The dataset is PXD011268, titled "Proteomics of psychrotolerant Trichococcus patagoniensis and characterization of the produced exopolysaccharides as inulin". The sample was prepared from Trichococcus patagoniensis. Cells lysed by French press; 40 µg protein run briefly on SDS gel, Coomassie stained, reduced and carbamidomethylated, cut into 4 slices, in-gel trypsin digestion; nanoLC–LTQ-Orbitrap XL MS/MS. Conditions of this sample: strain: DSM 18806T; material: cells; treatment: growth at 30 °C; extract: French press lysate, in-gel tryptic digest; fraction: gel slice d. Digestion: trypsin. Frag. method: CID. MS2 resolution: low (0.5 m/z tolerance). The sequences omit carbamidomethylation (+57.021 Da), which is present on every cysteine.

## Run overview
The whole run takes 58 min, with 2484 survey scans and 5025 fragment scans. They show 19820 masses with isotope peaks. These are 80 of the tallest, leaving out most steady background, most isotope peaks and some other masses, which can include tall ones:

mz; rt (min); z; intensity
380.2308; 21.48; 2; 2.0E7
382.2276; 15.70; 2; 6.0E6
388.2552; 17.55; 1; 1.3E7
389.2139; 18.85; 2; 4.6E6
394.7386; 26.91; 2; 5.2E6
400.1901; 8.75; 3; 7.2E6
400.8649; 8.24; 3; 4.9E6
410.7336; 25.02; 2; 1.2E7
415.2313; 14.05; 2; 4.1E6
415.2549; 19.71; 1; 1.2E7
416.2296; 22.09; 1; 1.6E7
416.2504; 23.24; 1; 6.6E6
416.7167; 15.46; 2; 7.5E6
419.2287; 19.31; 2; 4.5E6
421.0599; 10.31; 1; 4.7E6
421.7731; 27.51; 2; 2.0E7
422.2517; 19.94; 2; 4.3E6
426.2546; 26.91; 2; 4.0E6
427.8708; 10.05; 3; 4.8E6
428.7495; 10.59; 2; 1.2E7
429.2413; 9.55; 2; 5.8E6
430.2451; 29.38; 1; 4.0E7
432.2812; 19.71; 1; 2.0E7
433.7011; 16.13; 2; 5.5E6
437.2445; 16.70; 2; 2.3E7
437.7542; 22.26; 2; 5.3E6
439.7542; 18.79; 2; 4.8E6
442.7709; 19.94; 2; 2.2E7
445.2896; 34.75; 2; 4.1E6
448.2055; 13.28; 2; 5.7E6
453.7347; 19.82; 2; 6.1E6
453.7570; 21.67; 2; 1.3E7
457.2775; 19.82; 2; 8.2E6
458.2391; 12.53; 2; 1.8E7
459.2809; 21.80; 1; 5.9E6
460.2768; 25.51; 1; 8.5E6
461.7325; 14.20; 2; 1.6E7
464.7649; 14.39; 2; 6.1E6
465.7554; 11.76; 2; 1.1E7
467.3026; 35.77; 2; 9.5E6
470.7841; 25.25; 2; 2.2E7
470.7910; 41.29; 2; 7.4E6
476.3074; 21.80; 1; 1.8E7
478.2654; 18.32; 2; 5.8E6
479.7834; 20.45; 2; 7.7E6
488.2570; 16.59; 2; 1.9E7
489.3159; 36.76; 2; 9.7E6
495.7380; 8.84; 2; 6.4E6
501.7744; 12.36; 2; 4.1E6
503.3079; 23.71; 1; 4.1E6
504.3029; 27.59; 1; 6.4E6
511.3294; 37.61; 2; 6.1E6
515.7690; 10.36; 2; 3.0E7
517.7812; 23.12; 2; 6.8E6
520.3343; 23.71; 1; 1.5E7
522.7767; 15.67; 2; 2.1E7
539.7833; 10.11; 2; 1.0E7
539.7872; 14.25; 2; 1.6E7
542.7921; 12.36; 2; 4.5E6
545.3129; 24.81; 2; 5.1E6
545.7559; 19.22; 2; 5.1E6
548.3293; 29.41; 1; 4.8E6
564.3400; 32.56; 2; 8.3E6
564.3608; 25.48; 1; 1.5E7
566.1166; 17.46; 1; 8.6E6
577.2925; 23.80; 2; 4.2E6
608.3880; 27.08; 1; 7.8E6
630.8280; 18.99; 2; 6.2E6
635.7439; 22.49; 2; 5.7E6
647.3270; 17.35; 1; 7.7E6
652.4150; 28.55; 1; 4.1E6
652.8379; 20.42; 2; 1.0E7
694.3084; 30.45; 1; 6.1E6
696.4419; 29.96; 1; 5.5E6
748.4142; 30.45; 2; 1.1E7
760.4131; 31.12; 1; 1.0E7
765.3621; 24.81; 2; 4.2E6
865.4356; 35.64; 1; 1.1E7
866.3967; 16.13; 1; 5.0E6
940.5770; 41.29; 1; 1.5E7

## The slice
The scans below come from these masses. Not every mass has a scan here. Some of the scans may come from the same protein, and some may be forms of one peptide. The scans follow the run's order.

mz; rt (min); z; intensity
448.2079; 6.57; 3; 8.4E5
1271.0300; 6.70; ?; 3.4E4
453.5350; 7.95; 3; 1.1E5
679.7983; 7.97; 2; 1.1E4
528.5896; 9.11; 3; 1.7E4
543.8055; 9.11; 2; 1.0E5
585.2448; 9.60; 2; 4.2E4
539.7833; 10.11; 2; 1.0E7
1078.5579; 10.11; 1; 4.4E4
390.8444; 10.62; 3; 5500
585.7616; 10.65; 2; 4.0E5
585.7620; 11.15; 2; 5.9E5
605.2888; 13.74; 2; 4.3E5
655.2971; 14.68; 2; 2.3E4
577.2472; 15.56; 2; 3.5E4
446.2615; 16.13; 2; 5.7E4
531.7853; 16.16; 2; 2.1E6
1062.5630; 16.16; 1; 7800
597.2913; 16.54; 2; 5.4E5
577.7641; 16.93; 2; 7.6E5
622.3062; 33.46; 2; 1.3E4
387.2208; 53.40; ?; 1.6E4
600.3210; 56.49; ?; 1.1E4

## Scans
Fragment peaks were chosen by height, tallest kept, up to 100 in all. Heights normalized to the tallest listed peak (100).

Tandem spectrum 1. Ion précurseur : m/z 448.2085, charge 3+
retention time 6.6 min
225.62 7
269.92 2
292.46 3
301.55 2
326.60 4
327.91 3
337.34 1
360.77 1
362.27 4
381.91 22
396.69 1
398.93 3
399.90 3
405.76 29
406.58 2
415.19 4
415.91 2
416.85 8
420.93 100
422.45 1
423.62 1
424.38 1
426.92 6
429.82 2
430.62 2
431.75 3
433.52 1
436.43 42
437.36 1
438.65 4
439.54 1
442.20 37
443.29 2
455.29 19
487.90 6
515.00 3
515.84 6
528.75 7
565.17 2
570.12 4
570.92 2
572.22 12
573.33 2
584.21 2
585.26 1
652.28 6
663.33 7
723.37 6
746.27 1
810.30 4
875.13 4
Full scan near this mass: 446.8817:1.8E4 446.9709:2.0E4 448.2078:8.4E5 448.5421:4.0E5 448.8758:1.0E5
Peaks accounted for: 362.27: y6++; 381.91: y10+++; 405.76: y7++ or y11+++; 442.20: parent-H2O+++; 455.29: y8++; 528.75: y9++; 565.17: y4; 572.22: y10++; 652.28: y5; 723.37: y6; 810.30: y7
Best match: QASM[+15.9949]VSASDM[+15.9949]KR, 99%
From: Large ribosomal subunit protein bL35 (rpmI, A0A2T5IR04)

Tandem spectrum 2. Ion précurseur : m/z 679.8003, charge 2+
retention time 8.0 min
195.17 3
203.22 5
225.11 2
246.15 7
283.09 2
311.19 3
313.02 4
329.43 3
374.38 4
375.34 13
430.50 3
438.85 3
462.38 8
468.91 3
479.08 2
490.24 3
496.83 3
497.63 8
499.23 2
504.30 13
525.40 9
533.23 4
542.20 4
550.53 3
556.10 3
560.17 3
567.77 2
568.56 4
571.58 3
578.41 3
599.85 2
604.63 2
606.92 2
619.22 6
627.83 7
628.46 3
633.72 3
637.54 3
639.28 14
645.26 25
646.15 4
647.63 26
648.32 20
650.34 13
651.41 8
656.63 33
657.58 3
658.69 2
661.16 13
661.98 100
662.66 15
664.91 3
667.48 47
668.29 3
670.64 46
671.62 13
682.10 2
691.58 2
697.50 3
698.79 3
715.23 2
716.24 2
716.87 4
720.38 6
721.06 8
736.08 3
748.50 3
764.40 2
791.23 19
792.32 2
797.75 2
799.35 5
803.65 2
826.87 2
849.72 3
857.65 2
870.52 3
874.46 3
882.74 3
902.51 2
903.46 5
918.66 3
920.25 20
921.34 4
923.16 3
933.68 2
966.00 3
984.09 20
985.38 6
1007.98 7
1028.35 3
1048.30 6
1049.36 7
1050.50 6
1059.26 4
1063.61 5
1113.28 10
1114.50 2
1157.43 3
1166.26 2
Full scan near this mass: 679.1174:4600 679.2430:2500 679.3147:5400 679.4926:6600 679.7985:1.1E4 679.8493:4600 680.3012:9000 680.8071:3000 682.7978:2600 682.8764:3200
Peaks accounted for: 246.15: y2; 283.09: a2; 375.34: y3; 490.24: y4; 619.22: y5; 639.28: b5; 670.64: parent-H2O++; 791.23: y7; 792.32: y7 iso1; 920.25: y8; 921.34: y8 iso1; 984.09: b8; 1048.30: y9; 1113.28: b9
Best match: M[+15.9949]YKEATEDEAR, 99%
From: AP2 domain-containing protein (C8U37_11430, A0A2T5IHI1)

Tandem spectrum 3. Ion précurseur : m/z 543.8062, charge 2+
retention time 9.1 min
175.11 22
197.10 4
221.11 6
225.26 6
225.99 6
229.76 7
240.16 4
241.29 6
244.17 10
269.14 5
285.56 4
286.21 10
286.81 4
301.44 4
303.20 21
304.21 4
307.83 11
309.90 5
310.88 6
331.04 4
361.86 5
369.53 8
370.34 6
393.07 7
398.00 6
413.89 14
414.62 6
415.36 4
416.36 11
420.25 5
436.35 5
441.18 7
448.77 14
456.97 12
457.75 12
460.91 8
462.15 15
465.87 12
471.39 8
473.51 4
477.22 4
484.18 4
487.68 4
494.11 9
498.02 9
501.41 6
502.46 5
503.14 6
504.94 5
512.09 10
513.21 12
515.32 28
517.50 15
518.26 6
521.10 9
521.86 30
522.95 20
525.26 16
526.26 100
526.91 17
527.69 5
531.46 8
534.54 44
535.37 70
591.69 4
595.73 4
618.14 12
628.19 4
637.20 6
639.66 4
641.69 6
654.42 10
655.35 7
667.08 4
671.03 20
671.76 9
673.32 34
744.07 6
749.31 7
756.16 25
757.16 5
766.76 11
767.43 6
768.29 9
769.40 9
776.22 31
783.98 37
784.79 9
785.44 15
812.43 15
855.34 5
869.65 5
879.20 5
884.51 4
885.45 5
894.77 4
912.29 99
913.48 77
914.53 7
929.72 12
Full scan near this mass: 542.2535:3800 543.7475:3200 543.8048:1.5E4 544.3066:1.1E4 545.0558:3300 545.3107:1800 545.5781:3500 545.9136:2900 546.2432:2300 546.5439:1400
Peaks accounted for: 175.11: y1; 303.20: y2; 413.89: b4; 465.87: y7++; 515.32: y8++; 534.54: parent-H2O++; 671.03: b6; 673.32: y5; 912.29: b8
Best match: GVTREQIQR, 90%
From: Elongation factor Tu (tuf, A0A2T5IP87)

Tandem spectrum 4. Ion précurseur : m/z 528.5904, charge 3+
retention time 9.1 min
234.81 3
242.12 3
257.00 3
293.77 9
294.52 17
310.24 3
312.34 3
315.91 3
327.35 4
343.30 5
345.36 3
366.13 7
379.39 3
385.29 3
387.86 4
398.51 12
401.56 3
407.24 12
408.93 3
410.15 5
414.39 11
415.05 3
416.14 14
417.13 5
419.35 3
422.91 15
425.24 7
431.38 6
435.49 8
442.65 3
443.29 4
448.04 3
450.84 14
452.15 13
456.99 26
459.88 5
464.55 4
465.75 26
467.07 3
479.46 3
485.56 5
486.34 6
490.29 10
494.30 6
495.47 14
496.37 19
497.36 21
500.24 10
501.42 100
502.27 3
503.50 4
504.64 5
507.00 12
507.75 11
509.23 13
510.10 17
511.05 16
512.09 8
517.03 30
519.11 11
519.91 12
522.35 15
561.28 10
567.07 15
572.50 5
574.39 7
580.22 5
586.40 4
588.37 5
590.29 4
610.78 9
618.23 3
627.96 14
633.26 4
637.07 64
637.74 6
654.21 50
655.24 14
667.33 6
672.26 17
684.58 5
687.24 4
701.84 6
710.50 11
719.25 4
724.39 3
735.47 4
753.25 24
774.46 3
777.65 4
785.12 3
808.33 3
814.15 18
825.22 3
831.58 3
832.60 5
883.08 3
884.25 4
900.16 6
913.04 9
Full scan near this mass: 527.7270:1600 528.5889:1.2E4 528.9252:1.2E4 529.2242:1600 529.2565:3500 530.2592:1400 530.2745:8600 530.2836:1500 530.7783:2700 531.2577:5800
Peaks accounted for: 242.12: b2; 416.14: b7++; 450.84: y8++; 456.99: b8-H2O++; 465.75: b8++; 496.37: y4; 509.23: b9++ or b4-NH3; 637.07: b12-H2O++; 654.21: y6; 655.24: y6 iso1; 672.26: y12++; 710.50: b13-H2O++; 753.25: y7; 831.58: b7
Best match: QLRQASM[+15.9949]VSASDM[+15.9949]K, 99%
From: Large ribosomal subunit protein bL35 (rpmI, A0A2T5IR04)

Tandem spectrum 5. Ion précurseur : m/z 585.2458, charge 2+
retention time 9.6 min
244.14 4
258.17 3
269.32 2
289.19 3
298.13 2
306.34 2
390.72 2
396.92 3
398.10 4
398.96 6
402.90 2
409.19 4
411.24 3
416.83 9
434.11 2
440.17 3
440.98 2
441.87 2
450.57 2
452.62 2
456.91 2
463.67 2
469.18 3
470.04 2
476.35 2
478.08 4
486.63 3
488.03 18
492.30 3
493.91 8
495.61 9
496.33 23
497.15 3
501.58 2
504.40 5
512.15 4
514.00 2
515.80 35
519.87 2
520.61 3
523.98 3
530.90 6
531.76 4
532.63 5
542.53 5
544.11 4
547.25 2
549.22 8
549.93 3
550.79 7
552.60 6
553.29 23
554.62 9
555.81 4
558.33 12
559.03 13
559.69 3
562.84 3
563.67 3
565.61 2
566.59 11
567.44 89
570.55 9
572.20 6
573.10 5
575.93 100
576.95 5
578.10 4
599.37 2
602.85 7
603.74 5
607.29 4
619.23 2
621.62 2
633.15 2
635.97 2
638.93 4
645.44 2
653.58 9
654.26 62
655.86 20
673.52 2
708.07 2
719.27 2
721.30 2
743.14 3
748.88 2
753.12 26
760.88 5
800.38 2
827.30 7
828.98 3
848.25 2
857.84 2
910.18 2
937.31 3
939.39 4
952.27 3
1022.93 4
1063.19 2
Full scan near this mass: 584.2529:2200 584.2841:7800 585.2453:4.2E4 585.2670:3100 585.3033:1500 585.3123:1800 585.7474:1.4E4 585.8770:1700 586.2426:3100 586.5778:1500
Relative to scan 4, this peptide measures about 414.27 Da lighter. Recurring here: scan 4's y6 and y7. Shifted by that mass: that scan's b7 to 416.83 (b4 here).
Peaks accounted for: 398.96: b4-H2O; 416.83: b4; 478.08: y4-H2O; 488.03: a5; 515.80: b5; 567.44: y5; 575.93: parent-H2O++; 654.26: y6; 743.14: b8-H2O; 753.12: y7
Best match: [-17.0265]-QASM[+15.9949]VSASDM[+15.9949]K, 99%
From: Large ribosomal subunit protein bL35 (rpmI, A0A2T5IR04)

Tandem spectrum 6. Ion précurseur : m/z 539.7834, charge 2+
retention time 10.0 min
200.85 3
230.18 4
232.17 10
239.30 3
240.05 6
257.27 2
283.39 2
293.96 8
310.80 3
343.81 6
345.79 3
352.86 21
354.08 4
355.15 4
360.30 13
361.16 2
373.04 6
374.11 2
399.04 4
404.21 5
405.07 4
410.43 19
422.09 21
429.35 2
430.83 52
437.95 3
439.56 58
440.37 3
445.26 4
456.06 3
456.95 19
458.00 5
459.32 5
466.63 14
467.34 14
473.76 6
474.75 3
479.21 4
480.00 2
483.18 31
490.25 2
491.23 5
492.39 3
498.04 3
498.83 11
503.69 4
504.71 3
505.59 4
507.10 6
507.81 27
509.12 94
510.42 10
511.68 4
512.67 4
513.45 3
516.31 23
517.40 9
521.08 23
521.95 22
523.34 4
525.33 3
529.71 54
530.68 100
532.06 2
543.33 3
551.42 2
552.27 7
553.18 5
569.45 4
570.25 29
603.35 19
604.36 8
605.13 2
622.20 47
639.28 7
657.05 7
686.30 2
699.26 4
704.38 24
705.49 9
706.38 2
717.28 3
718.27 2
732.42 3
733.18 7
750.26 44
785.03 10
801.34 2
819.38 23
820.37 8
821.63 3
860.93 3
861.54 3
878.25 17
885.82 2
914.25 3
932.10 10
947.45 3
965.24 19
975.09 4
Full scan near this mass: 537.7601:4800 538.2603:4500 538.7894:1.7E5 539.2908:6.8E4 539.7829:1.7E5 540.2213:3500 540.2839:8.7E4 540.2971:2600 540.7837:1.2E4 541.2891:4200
Peaks accounted for: 293.96: y2; 422.09: y3; 430.83: y7-H2O++; 439.56: y7++; 483.18: y8++; 509.12: y4; 530.68: parent-H2O++; 552.27: b5-H2O; 570.25: b5; 622.20: y5; 639.28: b6-H2O; 750.26: y6; 878.25: y7; 914.25: b8-H2O; 947.45: y8-H2O; 965.24: y8
Best match: ISQQLSQM[+15.9949]K, 99%
From: Large ribosomal subunit protein bL35 (rpmI, A0A2T5IR04)

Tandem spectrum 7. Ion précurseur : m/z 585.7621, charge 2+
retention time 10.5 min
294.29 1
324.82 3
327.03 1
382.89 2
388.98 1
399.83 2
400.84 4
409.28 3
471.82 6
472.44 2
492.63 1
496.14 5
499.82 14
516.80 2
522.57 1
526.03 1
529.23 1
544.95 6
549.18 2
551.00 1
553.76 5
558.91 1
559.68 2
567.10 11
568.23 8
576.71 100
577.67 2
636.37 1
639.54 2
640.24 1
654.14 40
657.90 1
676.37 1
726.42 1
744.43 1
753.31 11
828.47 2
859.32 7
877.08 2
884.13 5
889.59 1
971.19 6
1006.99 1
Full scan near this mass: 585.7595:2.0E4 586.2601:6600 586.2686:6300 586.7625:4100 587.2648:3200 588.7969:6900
Relative to scan 5, the neutral mass is about 1.03 Da heavier. The peaks in common include that scan's y5, y6 and y7.
Peaks accounted for: 400.84: b4-NH3; 409.28: y3; 496.14: y4; 567.10: y5; 576.71: parent-H2O++; 654.14: y6; 753.31: y7; 859.32: b9-H2O; 884.13: y8; 971.19: y9
Best match: QASMVSASDM[+15.9949]K, 99%
From: Large ribosomal subunit protein bL35 (rpmI, A0A2T5IR04)

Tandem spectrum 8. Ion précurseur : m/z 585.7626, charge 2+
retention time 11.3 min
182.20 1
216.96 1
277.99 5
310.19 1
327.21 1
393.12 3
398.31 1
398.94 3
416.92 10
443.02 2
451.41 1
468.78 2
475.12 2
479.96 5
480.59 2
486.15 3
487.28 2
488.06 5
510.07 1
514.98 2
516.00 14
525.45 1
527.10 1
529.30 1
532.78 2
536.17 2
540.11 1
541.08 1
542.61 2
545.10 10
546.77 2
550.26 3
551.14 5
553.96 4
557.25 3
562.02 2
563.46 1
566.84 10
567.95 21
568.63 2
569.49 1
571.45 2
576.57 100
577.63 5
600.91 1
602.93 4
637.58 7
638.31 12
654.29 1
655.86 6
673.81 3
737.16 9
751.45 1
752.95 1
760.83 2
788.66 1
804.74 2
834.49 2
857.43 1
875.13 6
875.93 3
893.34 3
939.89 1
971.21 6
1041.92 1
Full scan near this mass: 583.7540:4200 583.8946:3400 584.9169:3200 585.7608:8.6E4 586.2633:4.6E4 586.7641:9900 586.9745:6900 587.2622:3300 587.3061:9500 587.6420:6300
Against scan 1, this peptide measures about 172.09 Da lighter. Moved by the same mass, divided by the ion's charge: scan 1's y4 to 393.12 (y3 here), y5 to 479.96 (y4 here), y6 to 551.14 (y5 here), y7 to 638.31 (y6 here), y10++ to 486.15 (y9++ here).
Peaks accounted for: 277.99: y2; 393.12: y3; 416.92: b4-NH3; 479.96: y4; 486.15: y9++; 516.00: b5-NH3; 551.14: y5; 576.57: parent-H2O++; 638.31: y6; 737.16: y7; 875.13: b9-H2O; 875.93: b9-H2O iso1; 893.34: b9; 971.21: y9
Best match: QASM[+15.9949]VSASDMK, 99%
From: Large ribosomal subunit protein bL35 (rpmI, A0A2T5IR04)

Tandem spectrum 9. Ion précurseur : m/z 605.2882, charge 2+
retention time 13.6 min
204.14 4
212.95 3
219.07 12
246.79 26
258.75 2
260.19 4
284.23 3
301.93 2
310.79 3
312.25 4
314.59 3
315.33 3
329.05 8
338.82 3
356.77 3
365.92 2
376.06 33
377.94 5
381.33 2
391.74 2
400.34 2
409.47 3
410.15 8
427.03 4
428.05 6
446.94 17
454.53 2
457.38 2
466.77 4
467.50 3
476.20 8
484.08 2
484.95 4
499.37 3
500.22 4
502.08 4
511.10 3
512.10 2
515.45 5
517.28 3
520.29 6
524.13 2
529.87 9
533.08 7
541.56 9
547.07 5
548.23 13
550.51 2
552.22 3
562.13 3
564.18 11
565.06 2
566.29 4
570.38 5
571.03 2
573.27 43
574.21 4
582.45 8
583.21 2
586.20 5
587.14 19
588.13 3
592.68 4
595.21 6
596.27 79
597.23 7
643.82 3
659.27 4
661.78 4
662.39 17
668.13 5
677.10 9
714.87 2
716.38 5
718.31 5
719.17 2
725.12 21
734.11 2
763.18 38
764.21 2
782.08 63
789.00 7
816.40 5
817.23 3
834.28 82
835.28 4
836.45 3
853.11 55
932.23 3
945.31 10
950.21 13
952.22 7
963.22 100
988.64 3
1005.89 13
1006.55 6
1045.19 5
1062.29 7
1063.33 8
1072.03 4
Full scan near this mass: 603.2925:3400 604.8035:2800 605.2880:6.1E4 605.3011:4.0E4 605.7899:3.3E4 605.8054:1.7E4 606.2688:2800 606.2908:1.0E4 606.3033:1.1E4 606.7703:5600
Peaks accounted for: 219.07: a2; 246.79: b2; 260.19: y2; 376.06: b3; 446.94: b4; 476.20: y4; 533.08: y5; 548.23: b5; 596.27: parent-H2O++; 662.39: y6; 677.10: b6; 734.11: b7; 763.18: y7; 764.21: y7 iso1; 834.28: y8; 932.23: b9-H2O; 945.31: y9-H2O; 950.21: b9; 963.22: y9; 1062.29: y10; 1063.33: b10
Best match: M[+15.9949]VEATEGTDLK, 99%
From: Triosephosphate isomerase (tpiA, A0A2T5IN60)

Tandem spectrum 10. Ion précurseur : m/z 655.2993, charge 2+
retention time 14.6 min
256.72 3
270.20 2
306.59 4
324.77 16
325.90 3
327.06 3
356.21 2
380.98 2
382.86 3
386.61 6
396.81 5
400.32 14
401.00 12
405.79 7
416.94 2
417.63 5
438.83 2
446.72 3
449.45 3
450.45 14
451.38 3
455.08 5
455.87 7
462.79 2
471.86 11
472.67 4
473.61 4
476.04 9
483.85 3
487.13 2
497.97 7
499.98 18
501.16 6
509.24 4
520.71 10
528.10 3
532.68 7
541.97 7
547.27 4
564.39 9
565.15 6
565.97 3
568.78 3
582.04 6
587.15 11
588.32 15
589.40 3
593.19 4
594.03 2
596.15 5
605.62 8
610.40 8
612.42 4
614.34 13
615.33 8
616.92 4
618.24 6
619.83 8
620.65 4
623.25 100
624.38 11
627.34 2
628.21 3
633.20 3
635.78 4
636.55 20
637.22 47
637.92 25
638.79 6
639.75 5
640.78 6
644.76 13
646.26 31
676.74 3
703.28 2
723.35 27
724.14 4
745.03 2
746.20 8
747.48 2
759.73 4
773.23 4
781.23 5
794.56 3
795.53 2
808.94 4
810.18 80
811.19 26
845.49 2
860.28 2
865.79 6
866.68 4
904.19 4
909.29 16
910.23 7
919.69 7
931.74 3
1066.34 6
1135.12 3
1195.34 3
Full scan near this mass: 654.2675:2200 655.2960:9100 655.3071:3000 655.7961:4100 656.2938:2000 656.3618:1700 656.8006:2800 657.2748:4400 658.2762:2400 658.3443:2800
Peaks accounted for: 401.00: b4; 499.98: b5; 501.16: b5 iso1; 520.71: y9++; 564.39: y10++; 587.15: b6; 646.26: parent-H2O++; 723.35: y6; 810.18: y7; 811.19: y7 iso1; 860.28: b9; 909.29: y8; 910.23: y8 iso1
Best match: [-17.0265]-QASMVSASDM[+15.9949]KR, 99%
From: Large ribosomal subunit protein bL35 (rpmI, A0A2T5IR04)

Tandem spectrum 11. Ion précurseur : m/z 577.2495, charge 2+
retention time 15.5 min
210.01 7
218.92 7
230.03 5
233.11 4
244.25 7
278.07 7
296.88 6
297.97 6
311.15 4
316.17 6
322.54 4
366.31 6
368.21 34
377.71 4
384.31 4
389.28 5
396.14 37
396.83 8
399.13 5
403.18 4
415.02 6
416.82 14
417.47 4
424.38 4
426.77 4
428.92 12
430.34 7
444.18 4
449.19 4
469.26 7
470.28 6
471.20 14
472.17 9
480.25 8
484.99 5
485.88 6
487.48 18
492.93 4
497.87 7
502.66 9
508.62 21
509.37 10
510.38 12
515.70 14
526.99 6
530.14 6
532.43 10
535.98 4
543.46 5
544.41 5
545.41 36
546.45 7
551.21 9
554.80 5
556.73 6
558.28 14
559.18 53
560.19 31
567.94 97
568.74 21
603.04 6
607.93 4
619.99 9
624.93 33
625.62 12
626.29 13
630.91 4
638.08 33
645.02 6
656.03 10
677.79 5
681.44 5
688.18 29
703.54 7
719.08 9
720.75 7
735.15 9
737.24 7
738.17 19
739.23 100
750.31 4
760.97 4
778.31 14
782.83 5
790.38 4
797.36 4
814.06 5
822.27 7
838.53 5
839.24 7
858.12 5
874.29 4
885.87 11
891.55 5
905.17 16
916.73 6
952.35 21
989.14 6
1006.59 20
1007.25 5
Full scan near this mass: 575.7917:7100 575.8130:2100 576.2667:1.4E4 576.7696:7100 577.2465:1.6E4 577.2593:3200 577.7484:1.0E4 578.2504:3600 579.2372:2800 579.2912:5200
Against scan 8, the neutral mass is about 17.03 Da lighter. Recurring here: scan 8's y2, y4, y5 and y6.
Peaks accounted for: 278.07: y2; 399.13: b4-H2O; 480.25: y4; 551.21: y5; 567.94: parent-H2O++; 638.08: y6; 1007.25: b10
Best match: [-17.0265]-QASM[+15.9949]VSASDMK, 98%
From: Large ribosomal subunit protein bL35 (rpmI, A0A2T5IR04)

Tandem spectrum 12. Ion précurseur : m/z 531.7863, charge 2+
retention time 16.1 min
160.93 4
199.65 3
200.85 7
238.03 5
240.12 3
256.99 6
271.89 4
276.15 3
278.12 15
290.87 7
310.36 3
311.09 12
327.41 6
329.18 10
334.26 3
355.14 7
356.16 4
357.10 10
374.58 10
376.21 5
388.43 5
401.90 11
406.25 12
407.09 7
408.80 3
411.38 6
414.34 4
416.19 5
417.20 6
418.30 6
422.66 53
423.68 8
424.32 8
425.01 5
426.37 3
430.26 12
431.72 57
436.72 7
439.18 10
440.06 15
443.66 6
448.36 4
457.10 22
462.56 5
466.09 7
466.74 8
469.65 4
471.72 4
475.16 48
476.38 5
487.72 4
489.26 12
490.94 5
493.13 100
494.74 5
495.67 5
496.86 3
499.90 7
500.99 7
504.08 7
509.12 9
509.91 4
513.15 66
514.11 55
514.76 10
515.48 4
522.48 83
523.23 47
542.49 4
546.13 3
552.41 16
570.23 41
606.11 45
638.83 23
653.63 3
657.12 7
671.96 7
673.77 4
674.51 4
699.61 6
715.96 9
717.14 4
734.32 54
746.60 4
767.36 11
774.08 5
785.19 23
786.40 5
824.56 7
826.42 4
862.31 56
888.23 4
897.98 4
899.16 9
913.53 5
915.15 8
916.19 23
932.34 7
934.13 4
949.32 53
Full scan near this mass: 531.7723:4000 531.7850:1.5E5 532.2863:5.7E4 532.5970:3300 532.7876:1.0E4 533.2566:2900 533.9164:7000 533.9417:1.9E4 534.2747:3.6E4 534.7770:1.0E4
Relative to scan 6, the neutral mass is about 15.99 Da lighter. Recurring here: scan 6's b5. Moved by the same mass: scan 6's y2 to 278.12, y3 to 406.25, y4 to 493.13, y5 to 606.11, y6 to 734.32.
Peaks accounted for: 200.85: b2; 278.12: y2; 311.09: b3-H2O; 329.18: b3; 406.25: y3; 431.72: y7++; 439.18: b4-H2O; 440.06: b4-NH3; 457.10: b4; 475.16: y8++; 493.13: y4; 522.48: parent-H2O++; 570.23: b5; 606.11: y5; 657.12: b6; 734.32: y6; 767.36: b7-H2O; 785.19: b7; 862.31: y7; 899.16: b8-NH3; 916.19: b8; 932.34: y8-NH3; 949.32: y8
Best match: ISQQLSQMK, 99%
From: Large ribosomal subunit protein bL35 (rpmI, A0A2T5IR04)

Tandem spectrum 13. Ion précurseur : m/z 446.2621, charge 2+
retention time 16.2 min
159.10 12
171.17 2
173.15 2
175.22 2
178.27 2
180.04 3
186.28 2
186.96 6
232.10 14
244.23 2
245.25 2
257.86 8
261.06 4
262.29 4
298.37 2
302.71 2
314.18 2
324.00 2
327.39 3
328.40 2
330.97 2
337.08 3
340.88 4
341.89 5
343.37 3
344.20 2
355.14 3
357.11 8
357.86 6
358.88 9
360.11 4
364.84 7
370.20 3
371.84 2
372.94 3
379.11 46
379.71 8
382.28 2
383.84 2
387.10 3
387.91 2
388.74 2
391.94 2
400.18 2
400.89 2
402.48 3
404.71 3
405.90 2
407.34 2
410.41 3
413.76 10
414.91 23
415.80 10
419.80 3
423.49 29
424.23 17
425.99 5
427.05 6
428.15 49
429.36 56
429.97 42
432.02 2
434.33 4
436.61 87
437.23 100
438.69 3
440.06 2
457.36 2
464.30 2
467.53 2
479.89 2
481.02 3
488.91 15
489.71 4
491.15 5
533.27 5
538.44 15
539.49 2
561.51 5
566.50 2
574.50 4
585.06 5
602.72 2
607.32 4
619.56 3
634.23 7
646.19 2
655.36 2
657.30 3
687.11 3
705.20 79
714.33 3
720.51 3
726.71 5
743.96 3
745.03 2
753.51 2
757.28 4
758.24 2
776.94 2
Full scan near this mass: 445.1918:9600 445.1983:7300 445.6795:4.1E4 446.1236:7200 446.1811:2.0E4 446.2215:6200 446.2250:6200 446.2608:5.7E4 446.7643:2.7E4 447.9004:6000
Peaks accounted for: 159.10: a2; 186.96: b2; 358.88: b4 or y3; 437.23: parent-H2O++; 634.23: y6; 705.20: y7
Best match: SVATSSLVK, 90%
From: Arginine biosynthesis bifunctional protein ArgJ (argJ, A0A2T5IIL9)

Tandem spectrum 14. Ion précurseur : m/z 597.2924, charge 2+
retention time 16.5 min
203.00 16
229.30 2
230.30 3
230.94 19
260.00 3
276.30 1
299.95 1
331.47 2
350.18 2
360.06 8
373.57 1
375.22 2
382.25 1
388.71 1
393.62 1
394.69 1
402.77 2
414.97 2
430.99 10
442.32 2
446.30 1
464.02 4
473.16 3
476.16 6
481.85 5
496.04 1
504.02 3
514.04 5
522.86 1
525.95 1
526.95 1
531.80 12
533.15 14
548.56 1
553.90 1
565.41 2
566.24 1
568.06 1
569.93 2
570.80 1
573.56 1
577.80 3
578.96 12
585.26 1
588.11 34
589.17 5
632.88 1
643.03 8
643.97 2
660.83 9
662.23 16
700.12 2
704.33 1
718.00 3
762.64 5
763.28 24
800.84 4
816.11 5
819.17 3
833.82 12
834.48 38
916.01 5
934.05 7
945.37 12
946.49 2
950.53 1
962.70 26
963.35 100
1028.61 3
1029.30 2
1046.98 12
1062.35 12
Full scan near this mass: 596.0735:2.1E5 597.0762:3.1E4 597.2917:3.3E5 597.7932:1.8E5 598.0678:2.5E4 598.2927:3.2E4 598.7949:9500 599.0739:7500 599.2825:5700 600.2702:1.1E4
Compared with scan 9, this peptide measures about 15.99 Da lighter. Recurring here: that scan's y2, y4, y5, y6, y7, y8, y9 and y10. Shifted by that mass: scan 9's b2 to 230.94, b3 to 360.06, b4 to 430.99.
Peaks accounted for: 203.00: a2; 230.94: b2; 260.00: y2; 360.06: b3; 430.99: b4; 473.16: y9-H2O++; 476.16: y4; 504.02: a5; 514.04: b5-H2O; 531.80: y10++; 533.15: y5; 588.11: parent-H2O++; 643.03: b6-H2O; 643.97: b6-H2O iso1; 662.23: y6; 700.12: b7-H2O; 763.28: y7; 819.17: b8; 834.48: y8; 945.37: y9-H2O; 946.49: y9-H2O iso1; 963.35: y9; 1062.35: y10
Best match: MVEATEGTDLK, 99%
From: Triosephosphate isomerase (tpiA, A0A2T5IN60)

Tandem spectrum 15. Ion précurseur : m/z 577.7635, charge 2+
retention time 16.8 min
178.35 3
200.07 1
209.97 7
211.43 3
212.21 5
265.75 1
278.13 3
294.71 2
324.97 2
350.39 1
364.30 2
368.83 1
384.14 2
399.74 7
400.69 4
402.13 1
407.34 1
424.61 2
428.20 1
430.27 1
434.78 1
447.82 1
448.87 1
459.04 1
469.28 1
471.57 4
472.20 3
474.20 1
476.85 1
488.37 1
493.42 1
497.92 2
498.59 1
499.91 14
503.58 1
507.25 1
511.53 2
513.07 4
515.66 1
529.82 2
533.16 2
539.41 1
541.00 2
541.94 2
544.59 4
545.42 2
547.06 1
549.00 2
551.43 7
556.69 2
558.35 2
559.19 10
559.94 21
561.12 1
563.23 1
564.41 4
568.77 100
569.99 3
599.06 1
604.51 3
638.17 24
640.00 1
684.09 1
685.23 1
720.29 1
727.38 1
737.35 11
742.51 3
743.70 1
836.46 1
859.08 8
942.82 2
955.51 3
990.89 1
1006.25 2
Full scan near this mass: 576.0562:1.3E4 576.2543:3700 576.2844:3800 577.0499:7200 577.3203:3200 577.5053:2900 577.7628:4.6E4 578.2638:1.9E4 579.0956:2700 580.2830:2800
Compared with scan 7, this peptide measures about 16.00 Da lighter. Moved by the same mass: scan 7's y5 to 551.43, y6 to 638.17, y7 to 737.35, y9 to 955.51.
Peaks accounted for: 278.13: y2; 533.16: y5-H2O; 551.43: y5; 568.77: parent-H2O++; 604.51: b6; 638.17: y6; 737.35: y7; 955.51: y9
Best match: QASMVSASDMK, 95%
From: Large ribosomal subunit protein bL35 (rpmI, A0A2T5IR04)

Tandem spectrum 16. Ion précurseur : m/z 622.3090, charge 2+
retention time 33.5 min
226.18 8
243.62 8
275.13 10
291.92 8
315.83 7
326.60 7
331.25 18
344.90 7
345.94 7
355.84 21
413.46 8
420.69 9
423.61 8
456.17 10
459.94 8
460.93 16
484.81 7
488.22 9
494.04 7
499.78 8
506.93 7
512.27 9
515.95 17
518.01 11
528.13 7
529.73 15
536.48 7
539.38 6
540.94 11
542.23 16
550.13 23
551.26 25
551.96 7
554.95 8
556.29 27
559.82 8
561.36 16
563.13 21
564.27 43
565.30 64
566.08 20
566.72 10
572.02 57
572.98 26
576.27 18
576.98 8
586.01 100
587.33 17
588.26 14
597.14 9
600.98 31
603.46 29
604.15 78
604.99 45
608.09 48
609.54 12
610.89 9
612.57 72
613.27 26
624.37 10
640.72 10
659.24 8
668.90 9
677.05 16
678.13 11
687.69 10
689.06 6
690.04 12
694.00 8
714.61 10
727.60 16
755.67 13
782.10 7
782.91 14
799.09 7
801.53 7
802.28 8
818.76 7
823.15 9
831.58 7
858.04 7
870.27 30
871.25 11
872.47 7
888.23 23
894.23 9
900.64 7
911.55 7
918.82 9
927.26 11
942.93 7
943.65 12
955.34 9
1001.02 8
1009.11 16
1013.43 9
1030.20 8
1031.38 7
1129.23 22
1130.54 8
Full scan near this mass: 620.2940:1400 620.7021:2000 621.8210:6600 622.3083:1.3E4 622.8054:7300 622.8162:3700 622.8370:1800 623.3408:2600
Peaks accounted for: 550.13: y5; 613.27: parent-H2O++; 823.15: b7; 888.23: y8; 894.23: b8; 1130.54: y10
Best match: IELPIQEADES, 90%
From: Effector-binding domain-containing protein (C8U37_10620, A0A2T5IM37)

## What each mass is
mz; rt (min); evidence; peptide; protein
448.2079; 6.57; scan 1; QASM[+15.9949]VSASDM[+15.9949]KR; rpmI
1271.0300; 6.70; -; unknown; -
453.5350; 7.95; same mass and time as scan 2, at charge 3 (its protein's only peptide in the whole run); M[+15.9949]YKEATEDEAR; AP2 domain-containing protein (A0A2T5IHI1) (rests on one peptide)
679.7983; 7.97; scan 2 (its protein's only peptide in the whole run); M[+15.9949]YKEATEDEAR; AP2 domain-containing protein (A0A2T5IHI1) (rests on one peptide)
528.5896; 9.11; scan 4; QLRQASM[+15.9949]VSASDM[+15.9949]K; rpmI
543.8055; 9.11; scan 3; GVTREQIQR; tuf
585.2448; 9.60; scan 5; [-17.0265]-QASM[+15.9949]VSASDM[+15.9949]K; rpmI
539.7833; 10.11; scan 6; ISQQLSQM[+15.9949]K; rpmI
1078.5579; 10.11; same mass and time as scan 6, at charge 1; ISQQLSQM[+15.9949]K; rpmI
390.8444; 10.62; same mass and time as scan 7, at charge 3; QASMVSASDM[+15.9949]K; rpmI
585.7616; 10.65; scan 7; QASMVSASDM[+15.9949]K; rpmI
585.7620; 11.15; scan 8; QASM[+15.9949]VSASDMK; rpmI
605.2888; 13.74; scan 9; M[+15.9949]VEATEGTDLK; tpiA
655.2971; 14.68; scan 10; [-17.0265]-QASMVSASDM[+15.9949]KR; rpmI
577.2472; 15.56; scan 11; [-17.0265]-QASM[+15.9949]VSASDMK; rpmI
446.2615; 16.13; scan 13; SVATSSLVK; argJ
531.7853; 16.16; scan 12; ISQQLSQMK; rpmI
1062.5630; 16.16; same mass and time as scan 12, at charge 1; ISQQLSQMK; rpmI
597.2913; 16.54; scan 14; MVEATEGTDLK; tpiA
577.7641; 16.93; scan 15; QASMVSASDMK; rpmI
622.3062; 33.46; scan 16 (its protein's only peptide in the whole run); IELPIQEADES; Effector-binding domain-containing protein (A0A2T5IM37) (rests on one peptide)
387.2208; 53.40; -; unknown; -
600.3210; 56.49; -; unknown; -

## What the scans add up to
- Scans 1, 4, 5, 6, 7, 8, 10, 11, 12 and 15: 4 peptides of Large ribosomal subunit protein bL35 (rpmI, A0A2T5IR04). These scans cover residues 43-66 of its 66 residues.